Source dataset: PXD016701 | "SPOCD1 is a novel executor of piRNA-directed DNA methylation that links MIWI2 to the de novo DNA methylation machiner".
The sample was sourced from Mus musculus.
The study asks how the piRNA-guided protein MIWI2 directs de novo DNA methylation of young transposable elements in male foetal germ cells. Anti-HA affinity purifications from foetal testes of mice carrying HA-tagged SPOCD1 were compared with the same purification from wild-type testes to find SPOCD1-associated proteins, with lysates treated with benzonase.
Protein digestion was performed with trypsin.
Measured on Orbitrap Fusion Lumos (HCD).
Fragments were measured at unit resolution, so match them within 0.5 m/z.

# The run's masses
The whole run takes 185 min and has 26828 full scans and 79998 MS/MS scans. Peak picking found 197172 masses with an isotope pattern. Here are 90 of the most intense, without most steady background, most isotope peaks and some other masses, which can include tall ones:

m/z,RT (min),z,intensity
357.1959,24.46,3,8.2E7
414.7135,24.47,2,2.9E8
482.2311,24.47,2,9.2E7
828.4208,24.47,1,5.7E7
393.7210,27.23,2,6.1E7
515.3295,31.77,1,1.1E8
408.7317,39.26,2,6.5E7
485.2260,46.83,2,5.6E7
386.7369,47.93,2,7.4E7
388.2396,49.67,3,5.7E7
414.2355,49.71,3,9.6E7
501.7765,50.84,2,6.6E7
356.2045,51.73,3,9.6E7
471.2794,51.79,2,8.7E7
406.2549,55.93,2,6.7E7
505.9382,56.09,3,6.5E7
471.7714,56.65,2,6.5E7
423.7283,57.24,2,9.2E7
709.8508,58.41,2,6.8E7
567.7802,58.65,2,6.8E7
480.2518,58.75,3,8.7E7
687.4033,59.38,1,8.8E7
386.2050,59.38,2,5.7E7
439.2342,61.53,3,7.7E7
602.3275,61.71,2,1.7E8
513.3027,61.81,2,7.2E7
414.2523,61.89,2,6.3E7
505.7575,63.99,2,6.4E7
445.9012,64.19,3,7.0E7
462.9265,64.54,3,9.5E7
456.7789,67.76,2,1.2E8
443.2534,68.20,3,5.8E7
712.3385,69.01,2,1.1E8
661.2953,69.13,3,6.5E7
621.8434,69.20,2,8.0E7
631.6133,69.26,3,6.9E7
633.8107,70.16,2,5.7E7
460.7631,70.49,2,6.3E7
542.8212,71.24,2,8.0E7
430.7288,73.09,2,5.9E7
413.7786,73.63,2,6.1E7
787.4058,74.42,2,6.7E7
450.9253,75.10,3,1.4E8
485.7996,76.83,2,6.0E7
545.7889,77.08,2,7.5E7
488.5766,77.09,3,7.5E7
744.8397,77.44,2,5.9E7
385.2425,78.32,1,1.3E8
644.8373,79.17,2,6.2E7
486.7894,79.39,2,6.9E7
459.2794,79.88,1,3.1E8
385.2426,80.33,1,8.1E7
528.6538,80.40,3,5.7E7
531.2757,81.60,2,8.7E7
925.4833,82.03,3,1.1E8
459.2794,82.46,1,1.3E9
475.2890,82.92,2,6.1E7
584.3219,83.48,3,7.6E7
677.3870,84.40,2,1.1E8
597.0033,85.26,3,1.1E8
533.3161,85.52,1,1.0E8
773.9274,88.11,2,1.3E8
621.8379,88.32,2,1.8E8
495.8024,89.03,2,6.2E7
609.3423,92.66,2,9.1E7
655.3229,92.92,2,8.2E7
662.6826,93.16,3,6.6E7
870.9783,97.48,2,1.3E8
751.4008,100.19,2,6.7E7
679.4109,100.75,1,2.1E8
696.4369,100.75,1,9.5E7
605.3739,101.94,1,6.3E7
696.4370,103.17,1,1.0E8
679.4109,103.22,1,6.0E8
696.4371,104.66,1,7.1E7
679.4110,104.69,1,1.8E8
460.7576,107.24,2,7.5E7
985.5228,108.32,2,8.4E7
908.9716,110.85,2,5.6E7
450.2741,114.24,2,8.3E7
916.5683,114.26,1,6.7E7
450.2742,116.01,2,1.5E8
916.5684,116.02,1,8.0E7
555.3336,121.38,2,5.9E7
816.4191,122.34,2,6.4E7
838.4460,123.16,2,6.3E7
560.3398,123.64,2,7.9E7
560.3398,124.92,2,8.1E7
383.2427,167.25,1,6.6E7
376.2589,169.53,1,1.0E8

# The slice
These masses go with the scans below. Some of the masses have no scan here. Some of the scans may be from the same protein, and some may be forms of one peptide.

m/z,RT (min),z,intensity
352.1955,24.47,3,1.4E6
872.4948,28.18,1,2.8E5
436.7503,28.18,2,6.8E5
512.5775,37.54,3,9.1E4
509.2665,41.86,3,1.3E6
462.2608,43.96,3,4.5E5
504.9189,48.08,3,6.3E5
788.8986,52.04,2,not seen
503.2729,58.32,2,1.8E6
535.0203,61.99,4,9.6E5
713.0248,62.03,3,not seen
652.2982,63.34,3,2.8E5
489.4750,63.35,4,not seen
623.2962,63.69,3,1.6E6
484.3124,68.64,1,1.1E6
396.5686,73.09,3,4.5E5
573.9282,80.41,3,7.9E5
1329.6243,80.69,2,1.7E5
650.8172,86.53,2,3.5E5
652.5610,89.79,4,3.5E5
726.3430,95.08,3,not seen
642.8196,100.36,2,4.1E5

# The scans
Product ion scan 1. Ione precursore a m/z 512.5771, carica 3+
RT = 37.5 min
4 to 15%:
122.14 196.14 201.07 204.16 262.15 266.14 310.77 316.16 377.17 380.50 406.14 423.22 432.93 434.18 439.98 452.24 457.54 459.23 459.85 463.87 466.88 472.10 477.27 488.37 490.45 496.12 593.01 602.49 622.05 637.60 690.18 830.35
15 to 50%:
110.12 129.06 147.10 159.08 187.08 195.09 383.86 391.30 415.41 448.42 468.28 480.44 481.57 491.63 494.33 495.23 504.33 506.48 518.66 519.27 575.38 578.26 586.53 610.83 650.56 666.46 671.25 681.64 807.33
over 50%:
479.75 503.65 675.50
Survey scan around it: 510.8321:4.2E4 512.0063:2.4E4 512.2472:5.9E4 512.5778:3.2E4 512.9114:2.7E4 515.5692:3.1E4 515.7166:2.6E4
Fragment annotation:
| m/z | ion |
|---|---|
| 479.75 | b9^2+ |
| 675.50 | y13^2+ |
| 383.86 | y11^3+ |
| 610.83 | y12^2+ |
| 159.08 | a2 |
| 129.06 | y1-H2O |
| 187.08 | b2 |
| 468.28 | y9^2+ |
| 518.66 | y10^2+ |
| 807.33 | y8 |
| 575.38 | y11^2+ |
| 578.26 | y6 |
| 147.10 | y1 |
| 316.16 | b3 or y3-NH3 |
| 204.16 | y2 |
Candidates, best first: {"DAEALTKNDGSTEGK": "99%"}

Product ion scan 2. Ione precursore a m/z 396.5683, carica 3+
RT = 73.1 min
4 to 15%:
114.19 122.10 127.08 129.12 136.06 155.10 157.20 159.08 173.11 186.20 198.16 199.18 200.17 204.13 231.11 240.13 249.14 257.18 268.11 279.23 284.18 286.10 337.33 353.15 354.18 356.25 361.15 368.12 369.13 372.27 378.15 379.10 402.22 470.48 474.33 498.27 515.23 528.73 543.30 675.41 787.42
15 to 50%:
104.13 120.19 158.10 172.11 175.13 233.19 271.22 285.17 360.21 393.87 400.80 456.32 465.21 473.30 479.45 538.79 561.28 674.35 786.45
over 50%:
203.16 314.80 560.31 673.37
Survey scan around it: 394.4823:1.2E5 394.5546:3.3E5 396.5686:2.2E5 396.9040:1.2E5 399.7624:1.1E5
Fragment annotation:
| m/z | ion |
|---|---|
| 560.31 | y5 |
| 203.16 | a2 |
| 673.37 | y6 |
| 314.80 | b6^2+ |
| 158.10 | y1-NH3 |
| 175.13 | y1 |
| 561.28 | y5 13C |
| 360.21 | y3 |
| 285.17 | y2-H2O |
| 479.45 | y9^2+ |
| 674.35 | y6 13C |
| 473.30 | y4 |
| 393.87 | y7^2+ |
| 786.45 | y7 |
| 231.11 | b2 |
| 353.15 | y10^3+ |
| 337.33 | y6^2+ |
| 249.14 | b5-H2O^2+ |
| 787.42 | y7 13C |
| 474.33 | y4 13C |
| 361.15 | y3 13C |
| 528.73 | y10^2+ |
| 543.30 | y5-NH3 |
| 515.23 | b5 |
| 402.22 | b4 |
Candidates, best first: {"MVGNLLSLGKR": "99%"}

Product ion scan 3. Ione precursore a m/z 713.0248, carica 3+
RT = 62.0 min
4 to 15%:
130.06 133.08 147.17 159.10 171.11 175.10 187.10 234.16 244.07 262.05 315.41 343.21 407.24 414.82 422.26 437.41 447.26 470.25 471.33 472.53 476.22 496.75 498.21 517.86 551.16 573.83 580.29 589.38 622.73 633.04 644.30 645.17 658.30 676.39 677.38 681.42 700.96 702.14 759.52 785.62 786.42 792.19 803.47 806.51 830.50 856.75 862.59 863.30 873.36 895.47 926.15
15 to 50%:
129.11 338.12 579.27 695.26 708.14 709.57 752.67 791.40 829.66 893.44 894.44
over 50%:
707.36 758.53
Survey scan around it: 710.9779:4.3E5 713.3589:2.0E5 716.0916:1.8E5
Fragment annotation:
| m/z | ion |
|---|---|
| 707.36 | y5 |
| 893.44 | y6 |
| 579.27 | y4 |
| 894.44 | y6 13C |
| 447.26 | y6^2+ |
| 175.10 | y1 |
| 589.38 | y9^2+ |
| 159.10 | immonium W |
| 622.73 | b11^2+ |
| 786.42 | b6 |
| 580.29 | y4 13C |
| 498.21 | b4 |
| 437.41 | b7^2+ |
| 676.39 | y11^2+ |
| 496.75 | y7^2+ |
| 658.30 | b5 |
| 470.25 | a4 |
| 633.04 | y10^2+ |
| 422.26 | y10^3+ |
| 873.36 | b7 |
Candidates, best first: {"LREVC[+57.0215]QSSGQVWKEQFR": "99%"}

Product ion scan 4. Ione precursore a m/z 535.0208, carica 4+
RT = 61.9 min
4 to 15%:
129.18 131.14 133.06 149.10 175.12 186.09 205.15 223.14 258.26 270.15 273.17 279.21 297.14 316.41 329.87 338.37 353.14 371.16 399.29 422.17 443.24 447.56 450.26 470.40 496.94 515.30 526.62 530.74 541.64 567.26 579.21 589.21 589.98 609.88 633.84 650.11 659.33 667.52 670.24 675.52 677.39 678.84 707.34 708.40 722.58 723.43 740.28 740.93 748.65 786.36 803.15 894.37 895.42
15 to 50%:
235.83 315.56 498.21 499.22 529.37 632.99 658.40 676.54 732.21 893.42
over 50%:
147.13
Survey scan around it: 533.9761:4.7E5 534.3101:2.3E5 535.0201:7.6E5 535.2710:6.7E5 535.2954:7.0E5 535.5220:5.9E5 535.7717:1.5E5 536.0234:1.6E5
Same neutral mass as scan 3, at another charge and at about the same time. The peaks in common include that scan's b6, y1, y4, y5, y6, y9^2+, y10^2+ and y11^2+.
Fragment annotation:
| m/z | ion |
|---|---|
| 676.54 | y11^2+ |
| 632.99 | y10^2+ |
| 498.21 | b4 |
| 658.40 | b5 |
| 893.42 | y6 |
| 499.22 | b4 13C |
| 371.16 | a3 |
| 894.37 | y6 13C |
| 579.21 | y4 |
| 707.34 | y5 |
| 589.21 | y9^2+ |
| 399.29 | b3 |
| 659.33 | b5 13C |
| 740.28 | y12^2+ |
| 786.36 | b6 |
| 175.12 | y1 |
| 708.40 | y5 13C |
| 450.26 | y3 |
| 270.15 | b2 |
Candidates, best first: {"LREVC[+57.0215]QSSGQVWKEQFR": "99%"}

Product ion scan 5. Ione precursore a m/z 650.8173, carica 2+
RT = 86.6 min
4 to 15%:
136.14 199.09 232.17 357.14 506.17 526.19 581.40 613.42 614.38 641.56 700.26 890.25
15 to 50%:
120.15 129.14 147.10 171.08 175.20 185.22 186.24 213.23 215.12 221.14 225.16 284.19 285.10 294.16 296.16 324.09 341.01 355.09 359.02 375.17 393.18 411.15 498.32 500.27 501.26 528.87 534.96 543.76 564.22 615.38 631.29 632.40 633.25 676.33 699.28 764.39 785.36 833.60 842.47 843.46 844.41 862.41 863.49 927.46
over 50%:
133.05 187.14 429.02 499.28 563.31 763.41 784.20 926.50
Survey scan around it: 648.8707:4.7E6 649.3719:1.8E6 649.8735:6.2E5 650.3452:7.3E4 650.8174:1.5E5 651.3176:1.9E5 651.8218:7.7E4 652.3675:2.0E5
Fragment annotation:
| m/z | ion |
|---|---|
| 187.14 | a2 |
| 763.41 | y7 |
| 563.31 | y5 |
| 926.50 | y8 |
| 375.17 | b3 |
| 215.12 | b2 |
| 147.10 | y1 |
| 393.18 | y3 |
| 676.33 | y6 |
| 764.39 | y7 13C |
| 543.76 | y9^2+ |
| 294.16 | y2 |
| 927.46 | y8 13C |
| 129.14 | y1-H2O |
| 564.22 | y5 13C |
| 506.17 | y4 |
| 357.14 | b3-H2O |
| 136.14 | immonium Y |
Candidates, best first: {"DVC[+57.0215]YSIGLVM[+15.9949]K": "99%"}

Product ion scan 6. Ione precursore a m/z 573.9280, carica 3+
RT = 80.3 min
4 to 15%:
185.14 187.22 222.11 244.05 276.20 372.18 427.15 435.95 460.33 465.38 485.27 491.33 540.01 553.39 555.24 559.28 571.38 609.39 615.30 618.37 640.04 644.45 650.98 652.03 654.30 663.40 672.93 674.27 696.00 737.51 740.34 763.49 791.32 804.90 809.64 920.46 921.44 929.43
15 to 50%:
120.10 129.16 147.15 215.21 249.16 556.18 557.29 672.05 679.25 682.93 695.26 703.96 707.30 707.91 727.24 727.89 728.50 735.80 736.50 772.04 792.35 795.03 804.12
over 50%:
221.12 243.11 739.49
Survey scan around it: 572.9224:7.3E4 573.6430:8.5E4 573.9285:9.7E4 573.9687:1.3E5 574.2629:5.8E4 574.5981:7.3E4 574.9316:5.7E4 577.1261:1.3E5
Fragment annotation:
| m/z | ion |
|---|---|
| 739.49 | y11^2+ |
| 243.11 | b2 |
| 215.21 | a2 |
| 804.12 | y12^2+ |
| 682.93 | y10^2+ |
| 147.15 | y1 |
| 555.24 | y4 |
| 485.27 | b4 |
| 618.37 | y9^2+ |
| 929.43 | b7 |
| 654.30 | y5 |
| 920.46 | y7 |
| 791.32 | y6 |
| 465.38 | b7^2+ |
Candidates, best first: {"IELEEWEHVTC[+57.0215]M[+15.9949]K": "99%"}

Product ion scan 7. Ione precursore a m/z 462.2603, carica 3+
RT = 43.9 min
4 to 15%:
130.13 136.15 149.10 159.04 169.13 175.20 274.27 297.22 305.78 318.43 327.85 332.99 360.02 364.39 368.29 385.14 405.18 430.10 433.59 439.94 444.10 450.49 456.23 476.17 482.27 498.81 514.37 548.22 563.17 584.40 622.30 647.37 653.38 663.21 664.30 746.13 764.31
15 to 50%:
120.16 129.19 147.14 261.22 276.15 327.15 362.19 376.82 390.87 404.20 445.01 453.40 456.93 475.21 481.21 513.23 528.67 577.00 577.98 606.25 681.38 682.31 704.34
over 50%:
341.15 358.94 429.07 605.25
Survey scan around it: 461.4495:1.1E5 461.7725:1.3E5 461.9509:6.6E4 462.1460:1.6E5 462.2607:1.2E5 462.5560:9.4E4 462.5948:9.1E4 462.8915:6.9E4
Fragment annotation:
| m/z | ion |
|---|---|
| 341.15 | b6^2+ |
| 605.25 | y6 |
| 681.38 | b6 |
| 704.34 | y7 |
| 362.19 | y4 |
| 606.25 | y6 13C |
| 513.23 | b4 |
| 147.14 | y1 |
| 261.22 | y3 |
| 682.31 | b6 13C |
| 390.87 | b7^2+ |
| 305.78 | b5^2+ |
| 548.22 | y5 |
| 159.04 | immonium W |
| 514.37 | b4 13C |
Candidates, best first: {"KRVEPAVGWTGGK": "99%"}

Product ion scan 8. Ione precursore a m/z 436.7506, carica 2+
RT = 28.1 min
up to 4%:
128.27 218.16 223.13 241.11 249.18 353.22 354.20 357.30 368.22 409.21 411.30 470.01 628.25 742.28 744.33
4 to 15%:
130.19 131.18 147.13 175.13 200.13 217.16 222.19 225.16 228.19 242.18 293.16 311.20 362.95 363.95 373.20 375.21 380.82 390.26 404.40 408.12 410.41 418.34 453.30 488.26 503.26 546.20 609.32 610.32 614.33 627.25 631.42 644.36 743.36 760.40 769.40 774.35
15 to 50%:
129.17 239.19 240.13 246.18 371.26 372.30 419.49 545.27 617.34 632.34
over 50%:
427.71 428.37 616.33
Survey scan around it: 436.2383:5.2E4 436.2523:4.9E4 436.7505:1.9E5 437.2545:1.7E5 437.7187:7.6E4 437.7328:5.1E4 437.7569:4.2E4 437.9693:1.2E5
Fragment annotation:
| m/z | ion |
|---|---|
| 616.33 | y6 |
| 427.71 | prec-H2O^2+ |
| 545.27 | y5 |
| 617.34 | y6 13C |
| 239.19 | b2-H2O |
| 246.18 | y2 |
| 175.13 | y1 |
| 546.20 | y5 13C |
| 375.21 | y3 |
| 311.20 | b3-NH3 |
| 488.26 | y4 |
| 228.19 | y2-H2O |
| 609.32 | b6-H2O |
| 368.22 | b4-NH3 |
Candidates, best first: {"QKAGLEAR": "99%"}

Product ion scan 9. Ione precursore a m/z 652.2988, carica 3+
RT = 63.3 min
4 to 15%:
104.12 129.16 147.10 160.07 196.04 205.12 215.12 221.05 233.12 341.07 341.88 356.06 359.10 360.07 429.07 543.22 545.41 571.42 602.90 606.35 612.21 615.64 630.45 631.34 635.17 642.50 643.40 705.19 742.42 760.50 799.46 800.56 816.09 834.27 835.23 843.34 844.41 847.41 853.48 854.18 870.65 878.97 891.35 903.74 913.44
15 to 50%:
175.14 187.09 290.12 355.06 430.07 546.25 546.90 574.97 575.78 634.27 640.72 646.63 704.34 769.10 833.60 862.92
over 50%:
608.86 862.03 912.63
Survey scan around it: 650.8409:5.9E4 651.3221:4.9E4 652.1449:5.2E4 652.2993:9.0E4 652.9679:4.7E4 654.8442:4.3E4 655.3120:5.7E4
Fragment annotation:
| m/z | ion |
|---|---|
| 862.03 | y14^2+ |
| 608.86 | y15^3+ |
| 912.63 | y15^2+ |
| 574.97 | y14^3+ |
| 833.60 | y13^2+ or b14^2+ |
| 646.63 | prec-H2O^3+ |
| 640.72 | y10^2+ |
| 769.10 | y12^2+ |
| 290.12 | y2 or b3 |
| 175.14 | y1 |
| 704.34 | y11^2+ |
| 205.12 | a2 |
| 104.12 | immonium M |
| 233.12 | b2 |
| 891.35 | b15^2+ |
| 215.12 | b2-H2O |
| 543.22 | y4-H2O |
Candidates, best first: {"MTGEEKEFEAIERDDR": "99%"}

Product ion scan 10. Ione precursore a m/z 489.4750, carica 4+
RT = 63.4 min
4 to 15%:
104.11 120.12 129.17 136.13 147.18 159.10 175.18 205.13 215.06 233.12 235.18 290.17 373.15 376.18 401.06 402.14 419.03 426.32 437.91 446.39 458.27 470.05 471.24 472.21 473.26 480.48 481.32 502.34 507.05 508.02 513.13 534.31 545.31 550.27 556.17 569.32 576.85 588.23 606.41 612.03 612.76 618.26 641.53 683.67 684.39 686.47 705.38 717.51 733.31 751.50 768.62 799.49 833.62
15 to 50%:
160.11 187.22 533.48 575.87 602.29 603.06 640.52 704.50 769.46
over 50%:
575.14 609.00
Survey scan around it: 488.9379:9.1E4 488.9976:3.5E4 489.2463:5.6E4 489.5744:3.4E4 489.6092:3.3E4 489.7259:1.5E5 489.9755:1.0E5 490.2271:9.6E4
Same neutral mass as scan 9, in a different charge state and at about the same time. Recurring here: scan 9's b2, y1, y10^2+, y11^2+, y14^3+ and y15^3+.
Fragment annotation:
| m/z | ion |
|---|---|
| 609.00 | y15^3+ |
| 575.14 | y14^3+ |
| 575.87 | y9^2+ |
| 640.52 | y10^2+ |
| 704.50 | y11^2+ |
| 104.11 | immonium M |
| 401.06 | b4-H2O |
| 290.17 | y2 or b3 |
| 175.18 | y1 |
| 419.03 | b4 |
| 437.91 | y7^2+ |
| 205.13 | a2 |
| 502.34 | y8^2+ |
| 120.12 | immonium F |
| 233.12 | b2 |
Candidates, best first: {"MTGEEKEFEAIERDDR": "99%"}

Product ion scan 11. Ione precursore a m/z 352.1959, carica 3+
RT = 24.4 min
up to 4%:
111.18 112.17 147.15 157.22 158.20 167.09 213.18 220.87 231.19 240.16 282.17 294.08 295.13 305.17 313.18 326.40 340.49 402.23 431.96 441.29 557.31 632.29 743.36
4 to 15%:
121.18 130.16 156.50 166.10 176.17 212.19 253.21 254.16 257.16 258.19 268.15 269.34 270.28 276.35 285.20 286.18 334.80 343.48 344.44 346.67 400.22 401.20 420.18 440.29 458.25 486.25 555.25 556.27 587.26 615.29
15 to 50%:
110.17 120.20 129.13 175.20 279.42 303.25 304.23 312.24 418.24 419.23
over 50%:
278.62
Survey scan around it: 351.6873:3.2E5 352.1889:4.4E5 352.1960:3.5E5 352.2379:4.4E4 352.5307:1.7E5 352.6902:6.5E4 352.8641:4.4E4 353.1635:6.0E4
Fragment annotation:
| m/z | ion |
|---|---|
| 175.20 | y1 |
| 110.17 | immonium H |
| 312.24 | y2 |
| 285.20 | y4^2+ |
| 253.21 | b2-NH3 |
| 486.25 | b4 |
| 440.29 | y3 |
| 615.29 | b5 |
| 743.36 | b6 |
Candidates, best first: {"LRSEEKHR": "80%"}

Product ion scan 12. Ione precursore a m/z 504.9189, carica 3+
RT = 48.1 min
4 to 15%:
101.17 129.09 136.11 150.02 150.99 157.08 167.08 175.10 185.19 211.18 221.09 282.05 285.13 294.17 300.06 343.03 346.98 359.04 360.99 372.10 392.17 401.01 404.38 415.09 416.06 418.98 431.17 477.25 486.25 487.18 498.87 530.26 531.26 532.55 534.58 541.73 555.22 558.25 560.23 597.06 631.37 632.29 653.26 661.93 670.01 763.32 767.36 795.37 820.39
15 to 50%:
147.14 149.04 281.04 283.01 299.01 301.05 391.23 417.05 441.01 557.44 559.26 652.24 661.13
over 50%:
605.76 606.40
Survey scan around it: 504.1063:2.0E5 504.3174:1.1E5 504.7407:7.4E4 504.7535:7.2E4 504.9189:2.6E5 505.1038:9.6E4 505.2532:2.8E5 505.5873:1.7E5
Fragment annotation:
| m/z | ion |
|---|---|
| 605.76 | y11^2+ |
| 557.44 | y10^2+ |
| 559.26 | y5 |
| 391.23 | y3 |
| 147.14 | y1 |
| 129.09 | y1-H2O |
| 175.10 | b2 |
| 294.17 | y2 |
| 416.06 | y7^2+ |
| 285.13 | b3-H2O |
| 404.38 | y11^3+ |
| 560.23 | y5 13C |
| 157.08 | b2-H2O |
| 392.17 | y3 13C |
| 670.01 | y12^2+ |
Candidates, best first: {"SSQPPADRDPAPFK": "99%"}

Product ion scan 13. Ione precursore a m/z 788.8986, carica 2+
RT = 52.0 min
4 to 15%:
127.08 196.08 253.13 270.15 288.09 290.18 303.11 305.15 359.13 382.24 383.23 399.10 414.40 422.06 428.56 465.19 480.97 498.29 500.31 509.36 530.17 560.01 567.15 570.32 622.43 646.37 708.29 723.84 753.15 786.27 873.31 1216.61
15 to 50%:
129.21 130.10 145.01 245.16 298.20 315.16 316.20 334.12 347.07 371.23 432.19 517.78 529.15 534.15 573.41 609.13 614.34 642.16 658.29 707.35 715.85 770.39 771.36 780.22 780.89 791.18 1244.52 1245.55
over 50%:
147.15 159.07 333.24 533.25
Relative to scan 3, the neutral mass is about 560.27 Da lighter. The peaks in common include scan 3's b4, b5, b6 and b7. Moved by the same mass: scan 3's y5 to 147.15 (y1 here), y6 to 333.24 (y2 here).
Fragment annotation:
| m/z | ion |
|---|---|
| 333.24 | y2 |
| 159.07 | immonium W |
| 147.15 | y1 |
| 780.22 | prec-H2O^2+ |
| 573.41 | b10^2+ |
| 316.20 | y2-NH3 |
| 791.18 | y7 |
| 130.10 | y1-NH3 |
| 432.19 | y3 |
| 371.23 | a3 |
| 1244.52 | b11 |
| 658.29 | b5 |
| 315.16 | y2-H2O |
| 873.31 | b7 |
| 786.27 | b6 |
| 270.15 | b2 |
| 253.13 | b2-NH3 |
| 498.29 | b4 |
| 382.24 | b3-NH3 |
| 399.10 | b3 |
Candidates, best first: {"LREVC[+57.0215]QSSGQVWK": "99%"}

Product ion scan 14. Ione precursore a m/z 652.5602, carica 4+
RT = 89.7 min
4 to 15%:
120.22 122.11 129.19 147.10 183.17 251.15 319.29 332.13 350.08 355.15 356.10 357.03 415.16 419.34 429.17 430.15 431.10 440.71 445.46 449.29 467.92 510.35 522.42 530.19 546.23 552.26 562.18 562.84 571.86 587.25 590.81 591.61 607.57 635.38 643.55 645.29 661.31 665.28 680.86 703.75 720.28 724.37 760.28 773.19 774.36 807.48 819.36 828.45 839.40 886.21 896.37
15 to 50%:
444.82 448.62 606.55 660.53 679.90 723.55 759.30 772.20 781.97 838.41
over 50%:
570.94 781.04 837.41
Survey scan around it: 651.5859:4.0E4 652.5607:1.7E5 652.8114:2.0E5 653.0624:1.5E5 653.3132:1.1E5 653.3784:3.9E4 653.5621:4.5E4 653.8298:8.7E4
Fragment annotation:
| m/z | ion |
|---|---|
| 781.04 | y13^2+ |
| 570.94 | y9^2+ |
| 837.41 | b8 or y14^2+ |
| 606.55 | y10^2+ |
| 723.55 | y12^2+ |
| 679.90 | y11^2+ |
| 759.30 | y6 |
| 120.22 | immonium F |
| 251.15 | b2 |
| 467.92 | b9^2+ |
| 419.34 | b8^2+ |
| 665.28 | b6 |
| 819.36 | b8-H2O |
| 760.28 | y6 13C |
| 896.37 | y7 |
| 645.29 | y5 |
| 546.23 | y4 |
| 522.42 | y8^2+ |
| 415.16 | y3-NH3 |
| 552.26 | b5 |
Candidates, best first: {"LHPM[+15.9949]GIDGPIDSFAPFHNVNC[+57.0215]PR": "99%"}

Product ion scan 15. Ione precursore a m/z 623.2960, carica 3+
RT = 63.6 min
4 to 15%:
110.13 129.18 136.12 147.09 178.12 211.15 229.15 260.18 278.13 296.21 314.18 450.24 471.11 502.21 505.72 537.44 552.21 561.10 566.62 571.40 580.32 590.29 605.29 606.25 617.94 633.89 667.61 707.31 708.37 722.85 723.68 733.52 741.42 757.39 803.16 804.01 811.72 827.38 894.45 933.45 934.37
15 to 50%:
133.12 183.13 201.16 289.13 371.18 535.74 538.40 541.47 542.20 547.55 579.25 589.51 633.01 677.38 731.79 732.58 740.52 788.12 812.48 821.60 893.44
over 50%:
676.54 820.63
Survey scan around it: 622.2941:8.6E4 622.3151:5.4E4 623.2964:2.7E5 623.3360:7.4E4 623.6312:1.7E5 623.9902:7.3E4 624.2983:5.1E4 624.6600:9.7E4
Against scan 3, this peptide measures about 269.19 Da lighter. Shared peaks include that scan's y4, y5, y6, y9^2+, y10^2+ and y11^2+. Shifted by that mass: scan 3's b4 to 229.15 (b2 here).
Fragment annotation:
| m/z | ion |
|---|---|
| 676.54 | y11^2+ |
| 820.63 | y13^2+ |
| 201.16 | a2 |
| 740.52 | y12^2+ |
| 633.01 | y10^2+ |
| 547.55 | y13^3+ |
| 893.44 | y6 |
| 589.51 | y9^2+ |
| 371.18 | b3-H2O |
| 579.25 | y4 |
| 707.31 | y5 |
| 894.45 | y6 13C |
| 211.15 | b2-H2O |
| 708.37 | y5 13C |
| 229.15 | b2 |
| 450.24 | y3 |
Candidates, best first: {"EVC[+57.0215]QSSGQVWKEQFR": "99%"}

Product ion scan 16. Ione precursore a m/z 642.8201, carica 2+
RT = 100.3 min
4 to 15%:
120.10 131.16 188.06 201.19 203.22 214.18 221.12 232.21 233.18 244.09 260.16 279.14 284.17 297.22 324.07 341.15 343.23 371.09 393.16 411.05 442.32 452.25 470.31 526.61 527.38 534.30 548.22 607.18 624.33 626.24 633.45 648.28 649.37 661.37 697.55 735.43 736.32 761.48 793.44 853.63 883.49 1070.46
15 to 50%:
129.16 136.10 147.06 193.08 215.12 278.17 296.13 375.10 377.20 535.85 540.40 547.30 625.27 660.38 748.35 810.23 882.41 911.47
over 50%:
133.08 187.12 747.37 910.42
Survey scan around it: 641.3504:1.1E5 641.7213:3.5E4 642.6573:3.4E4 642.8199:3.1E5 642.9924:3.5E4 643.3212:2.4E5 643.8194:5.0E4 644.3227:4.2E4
Against scan 5, this peptide measures about 15.99 Da lighter. Shared peaks include that scan's b2, b3 and y1. Moved by the same mass: scan 5's y2 to 278.17, y3 to 377.20, y5 to 547.30, y6 to 660.38, y7 to 747.37.
Fragment annotation:
| m/z | ion |
|---|---|
| 187.12 | a2 |
| 747.37 | y7 |
| 910.42 | y8 |
| 547.30 | y5 |
| 147.06 | y1 |
| 748.35 | y7 13C |
| 911.47 | y8 13C |
| 375.10 | b3 |
| 625.27 | b5 |
| 215.12 | b2 |
| 535.85 | y9^2+ |
| 278.17 | y2 |
| 136.10 | immonium Y |
| 660.38 | y6 |
| 377.20 | y3 |
| 129.16 | y1-H2O |
| 548.22 | y5 13C |
| 260.16 | y2-H2O |
| 661.37 | y6 13C |
| 1070.46 | y9 |
| 626.24 | b5 13C |
| 607.18 | b5-H2O |
Candidates, best first: {"DVC[+57.0215]YSIGLVMK": "99%"}

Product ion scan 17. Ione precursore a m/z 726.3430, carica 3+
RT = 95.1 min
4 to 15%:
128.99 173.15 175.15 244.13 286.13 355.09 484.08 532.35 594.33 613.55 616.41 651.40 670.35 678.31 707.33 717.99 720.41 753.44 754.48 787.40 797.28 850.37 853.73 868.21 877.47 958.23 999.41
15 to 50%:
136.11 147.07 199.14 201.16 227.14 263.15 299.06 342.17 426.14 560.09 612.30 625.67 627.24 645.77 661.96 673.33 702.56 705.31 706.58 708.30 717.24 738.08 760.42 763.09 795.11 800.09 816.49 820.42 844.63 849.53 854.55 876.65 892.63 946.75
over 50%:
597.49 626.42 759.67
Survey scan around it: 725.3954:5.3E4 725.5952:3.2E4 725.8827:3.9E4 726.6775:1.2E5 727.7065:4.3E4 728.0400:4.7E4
Fragment annotation:
| m/z | ion |
|---|---|
| 876.65 | y14^2+ |
| 136.11 | immonium Y |
| 795.11 | y13^2+ |
| 645.77 | y10^2+ |
| 263.15 | b2 |
| 738.08 | y12^2+ |
| 426.14 | b3 |
| 702.56 | y11^2+ |
| 753.44 | y6 |
| 175.15 | y1 |
| 616.41 | y5 |
| 720.41 | prec-H2O^3+ |
| 958.23 | y15^2+ |
| 532.35 | y8^2+ |
Candidates, best first: {"M[+15.9949]DYYNALNLYM[+15.9949]HQVLTR": "99%"}

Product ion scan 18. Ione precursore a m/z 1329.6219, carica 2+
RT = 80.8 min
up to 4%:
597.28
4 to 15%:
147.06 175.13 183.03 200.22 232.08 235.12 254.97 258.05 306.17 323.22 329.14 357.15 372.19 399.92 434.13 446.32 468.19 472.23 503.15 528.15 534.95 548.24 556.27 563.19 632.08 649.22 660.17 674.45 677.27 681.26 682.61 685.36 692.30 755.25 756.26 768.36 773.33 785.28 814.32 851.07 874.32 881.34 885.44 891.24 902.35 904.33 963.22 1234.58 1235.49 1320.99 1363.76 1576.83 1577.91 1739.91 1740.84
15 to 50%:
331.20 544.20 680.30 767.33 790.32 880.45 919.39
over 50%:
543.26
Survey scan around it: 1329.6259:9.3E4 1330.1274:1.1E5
Fragment annotation:
| m/z | ion |
|---|---|
| 543.26 | y5 |
| 767.33 | y7 |
| 331.20 | y3 |
| 680.30 | y6 |
| 880.45 | y8 |
| 544.20 | y5 13C |
| 790.32 | b7 |
| 919.39 | b8 |
| 1234.58 | y11 |
| 1739.91 | y15 |
| 902.35 | b8-NH3 |
| 677.27 | b6 |
| 1576.83 | y14 |
| 232.08 | y2 |
| 768.36 | y7 13C |
| 235.12 | b2 |
| 563.19 | b5 |
| 773.33 | b7-NH3 |
| 175.13 | y1 |
| 681.26 | y6 13C |
| 1235.49 | y11 13C |
| 1363.76 | y12 |
| 1577.91 | y14 13C |
| 660.17 | b6-NH3 |
| 434.13 | b4 |
| 649.22 | a6 |
| 881.34 | y8 13C |
| 446.32 | y4 |
| 306.17 | b3 |
| 1740.84 | y15 13C |
Candidates, best first: {"YAAQENLEYNVEPQEISHPDVGR": "99%"}

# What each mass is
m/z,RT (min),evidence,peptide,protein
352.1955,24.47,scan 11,LRSEEKHR (uncertain),"Fbxo21, if the peptide is right"
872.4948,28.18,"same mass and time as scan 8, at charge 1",QKAGLEAR,Fbxo21
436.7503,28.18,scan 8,QKAGLEAR,Fbxo21
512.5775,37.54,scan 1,DAEALTKNDGSTEGK,Cpsf1
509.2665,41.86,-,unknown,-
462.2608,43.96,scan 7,KRVEPAVGWTGGK,Cpsf1
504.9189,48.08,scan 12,SSQPPADRDPAPFK,Cpsf1
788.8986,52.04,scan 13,LREVC[+57.0215]QSSGQVWK,Fbxo21
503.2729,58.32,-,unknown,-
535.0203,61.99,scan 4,LREVC[+57.0215]QSSGQVWKEQFR,Fbxo21
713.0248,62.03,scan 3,LREVC[+57.0215]QSSGQVWKEQFR,Fbxo21
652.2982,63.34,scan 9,MTGEEKEFEAIERDDR,Cpsf1
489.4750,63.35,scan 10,MTGEEKEFEAIERDDR,Cpsf1
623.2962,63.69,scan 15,EVC[+57.0215]QSSGQVWKEQFR,Fbxo21
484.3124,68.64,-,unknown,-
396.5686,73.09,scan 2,MVGNLLSLGKR,Fbxo21
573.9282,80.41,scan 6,IELEEWEHVTC[+57.0215]M[+15.9949]K,Cpsf1
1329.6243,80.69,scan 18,YAAQENLEYNVEPQEISHPDVGR,Fbxo21
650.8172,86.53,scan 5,DVC[+57.0215]YSIGLVM[+15.9949]K,Fbxo21
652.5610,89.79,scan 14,LHPM[+15.9949]GIDGPIDSFAPFHNVNC[+57.0215]PR,Cpsf1
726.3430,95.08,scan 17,M[+15.9949]DYYNALNLYM[+15.9949]HQVLTR,Fbxo21
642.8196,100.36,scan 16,DVC[+57.0215]YSIGLVMK,Fbxo21

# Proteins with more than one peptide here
- Scans 1, 6, 7, 9, 10, 12 and 14: 6 peptides of Cleavage and polyadenylation specificity factor subunit 1 (Cpsf1, Q9EPU4). These scans cover residues 46-60, 422-434, 763-776, 961-983, 1048-1063 and 1090-1102 of its 1441 residues.
- Scans 2, 3, 4, 5, 8, 13, 15, 16, 17 and 18: 8 peptides of F-box only protein 21 (Fbxo21, Q8VDH1). These scans cover residues 62-78, 104-111, 280-296, 388-398, 500-510 and 562-584 of its 627 residues. Scan 11 may belong here too.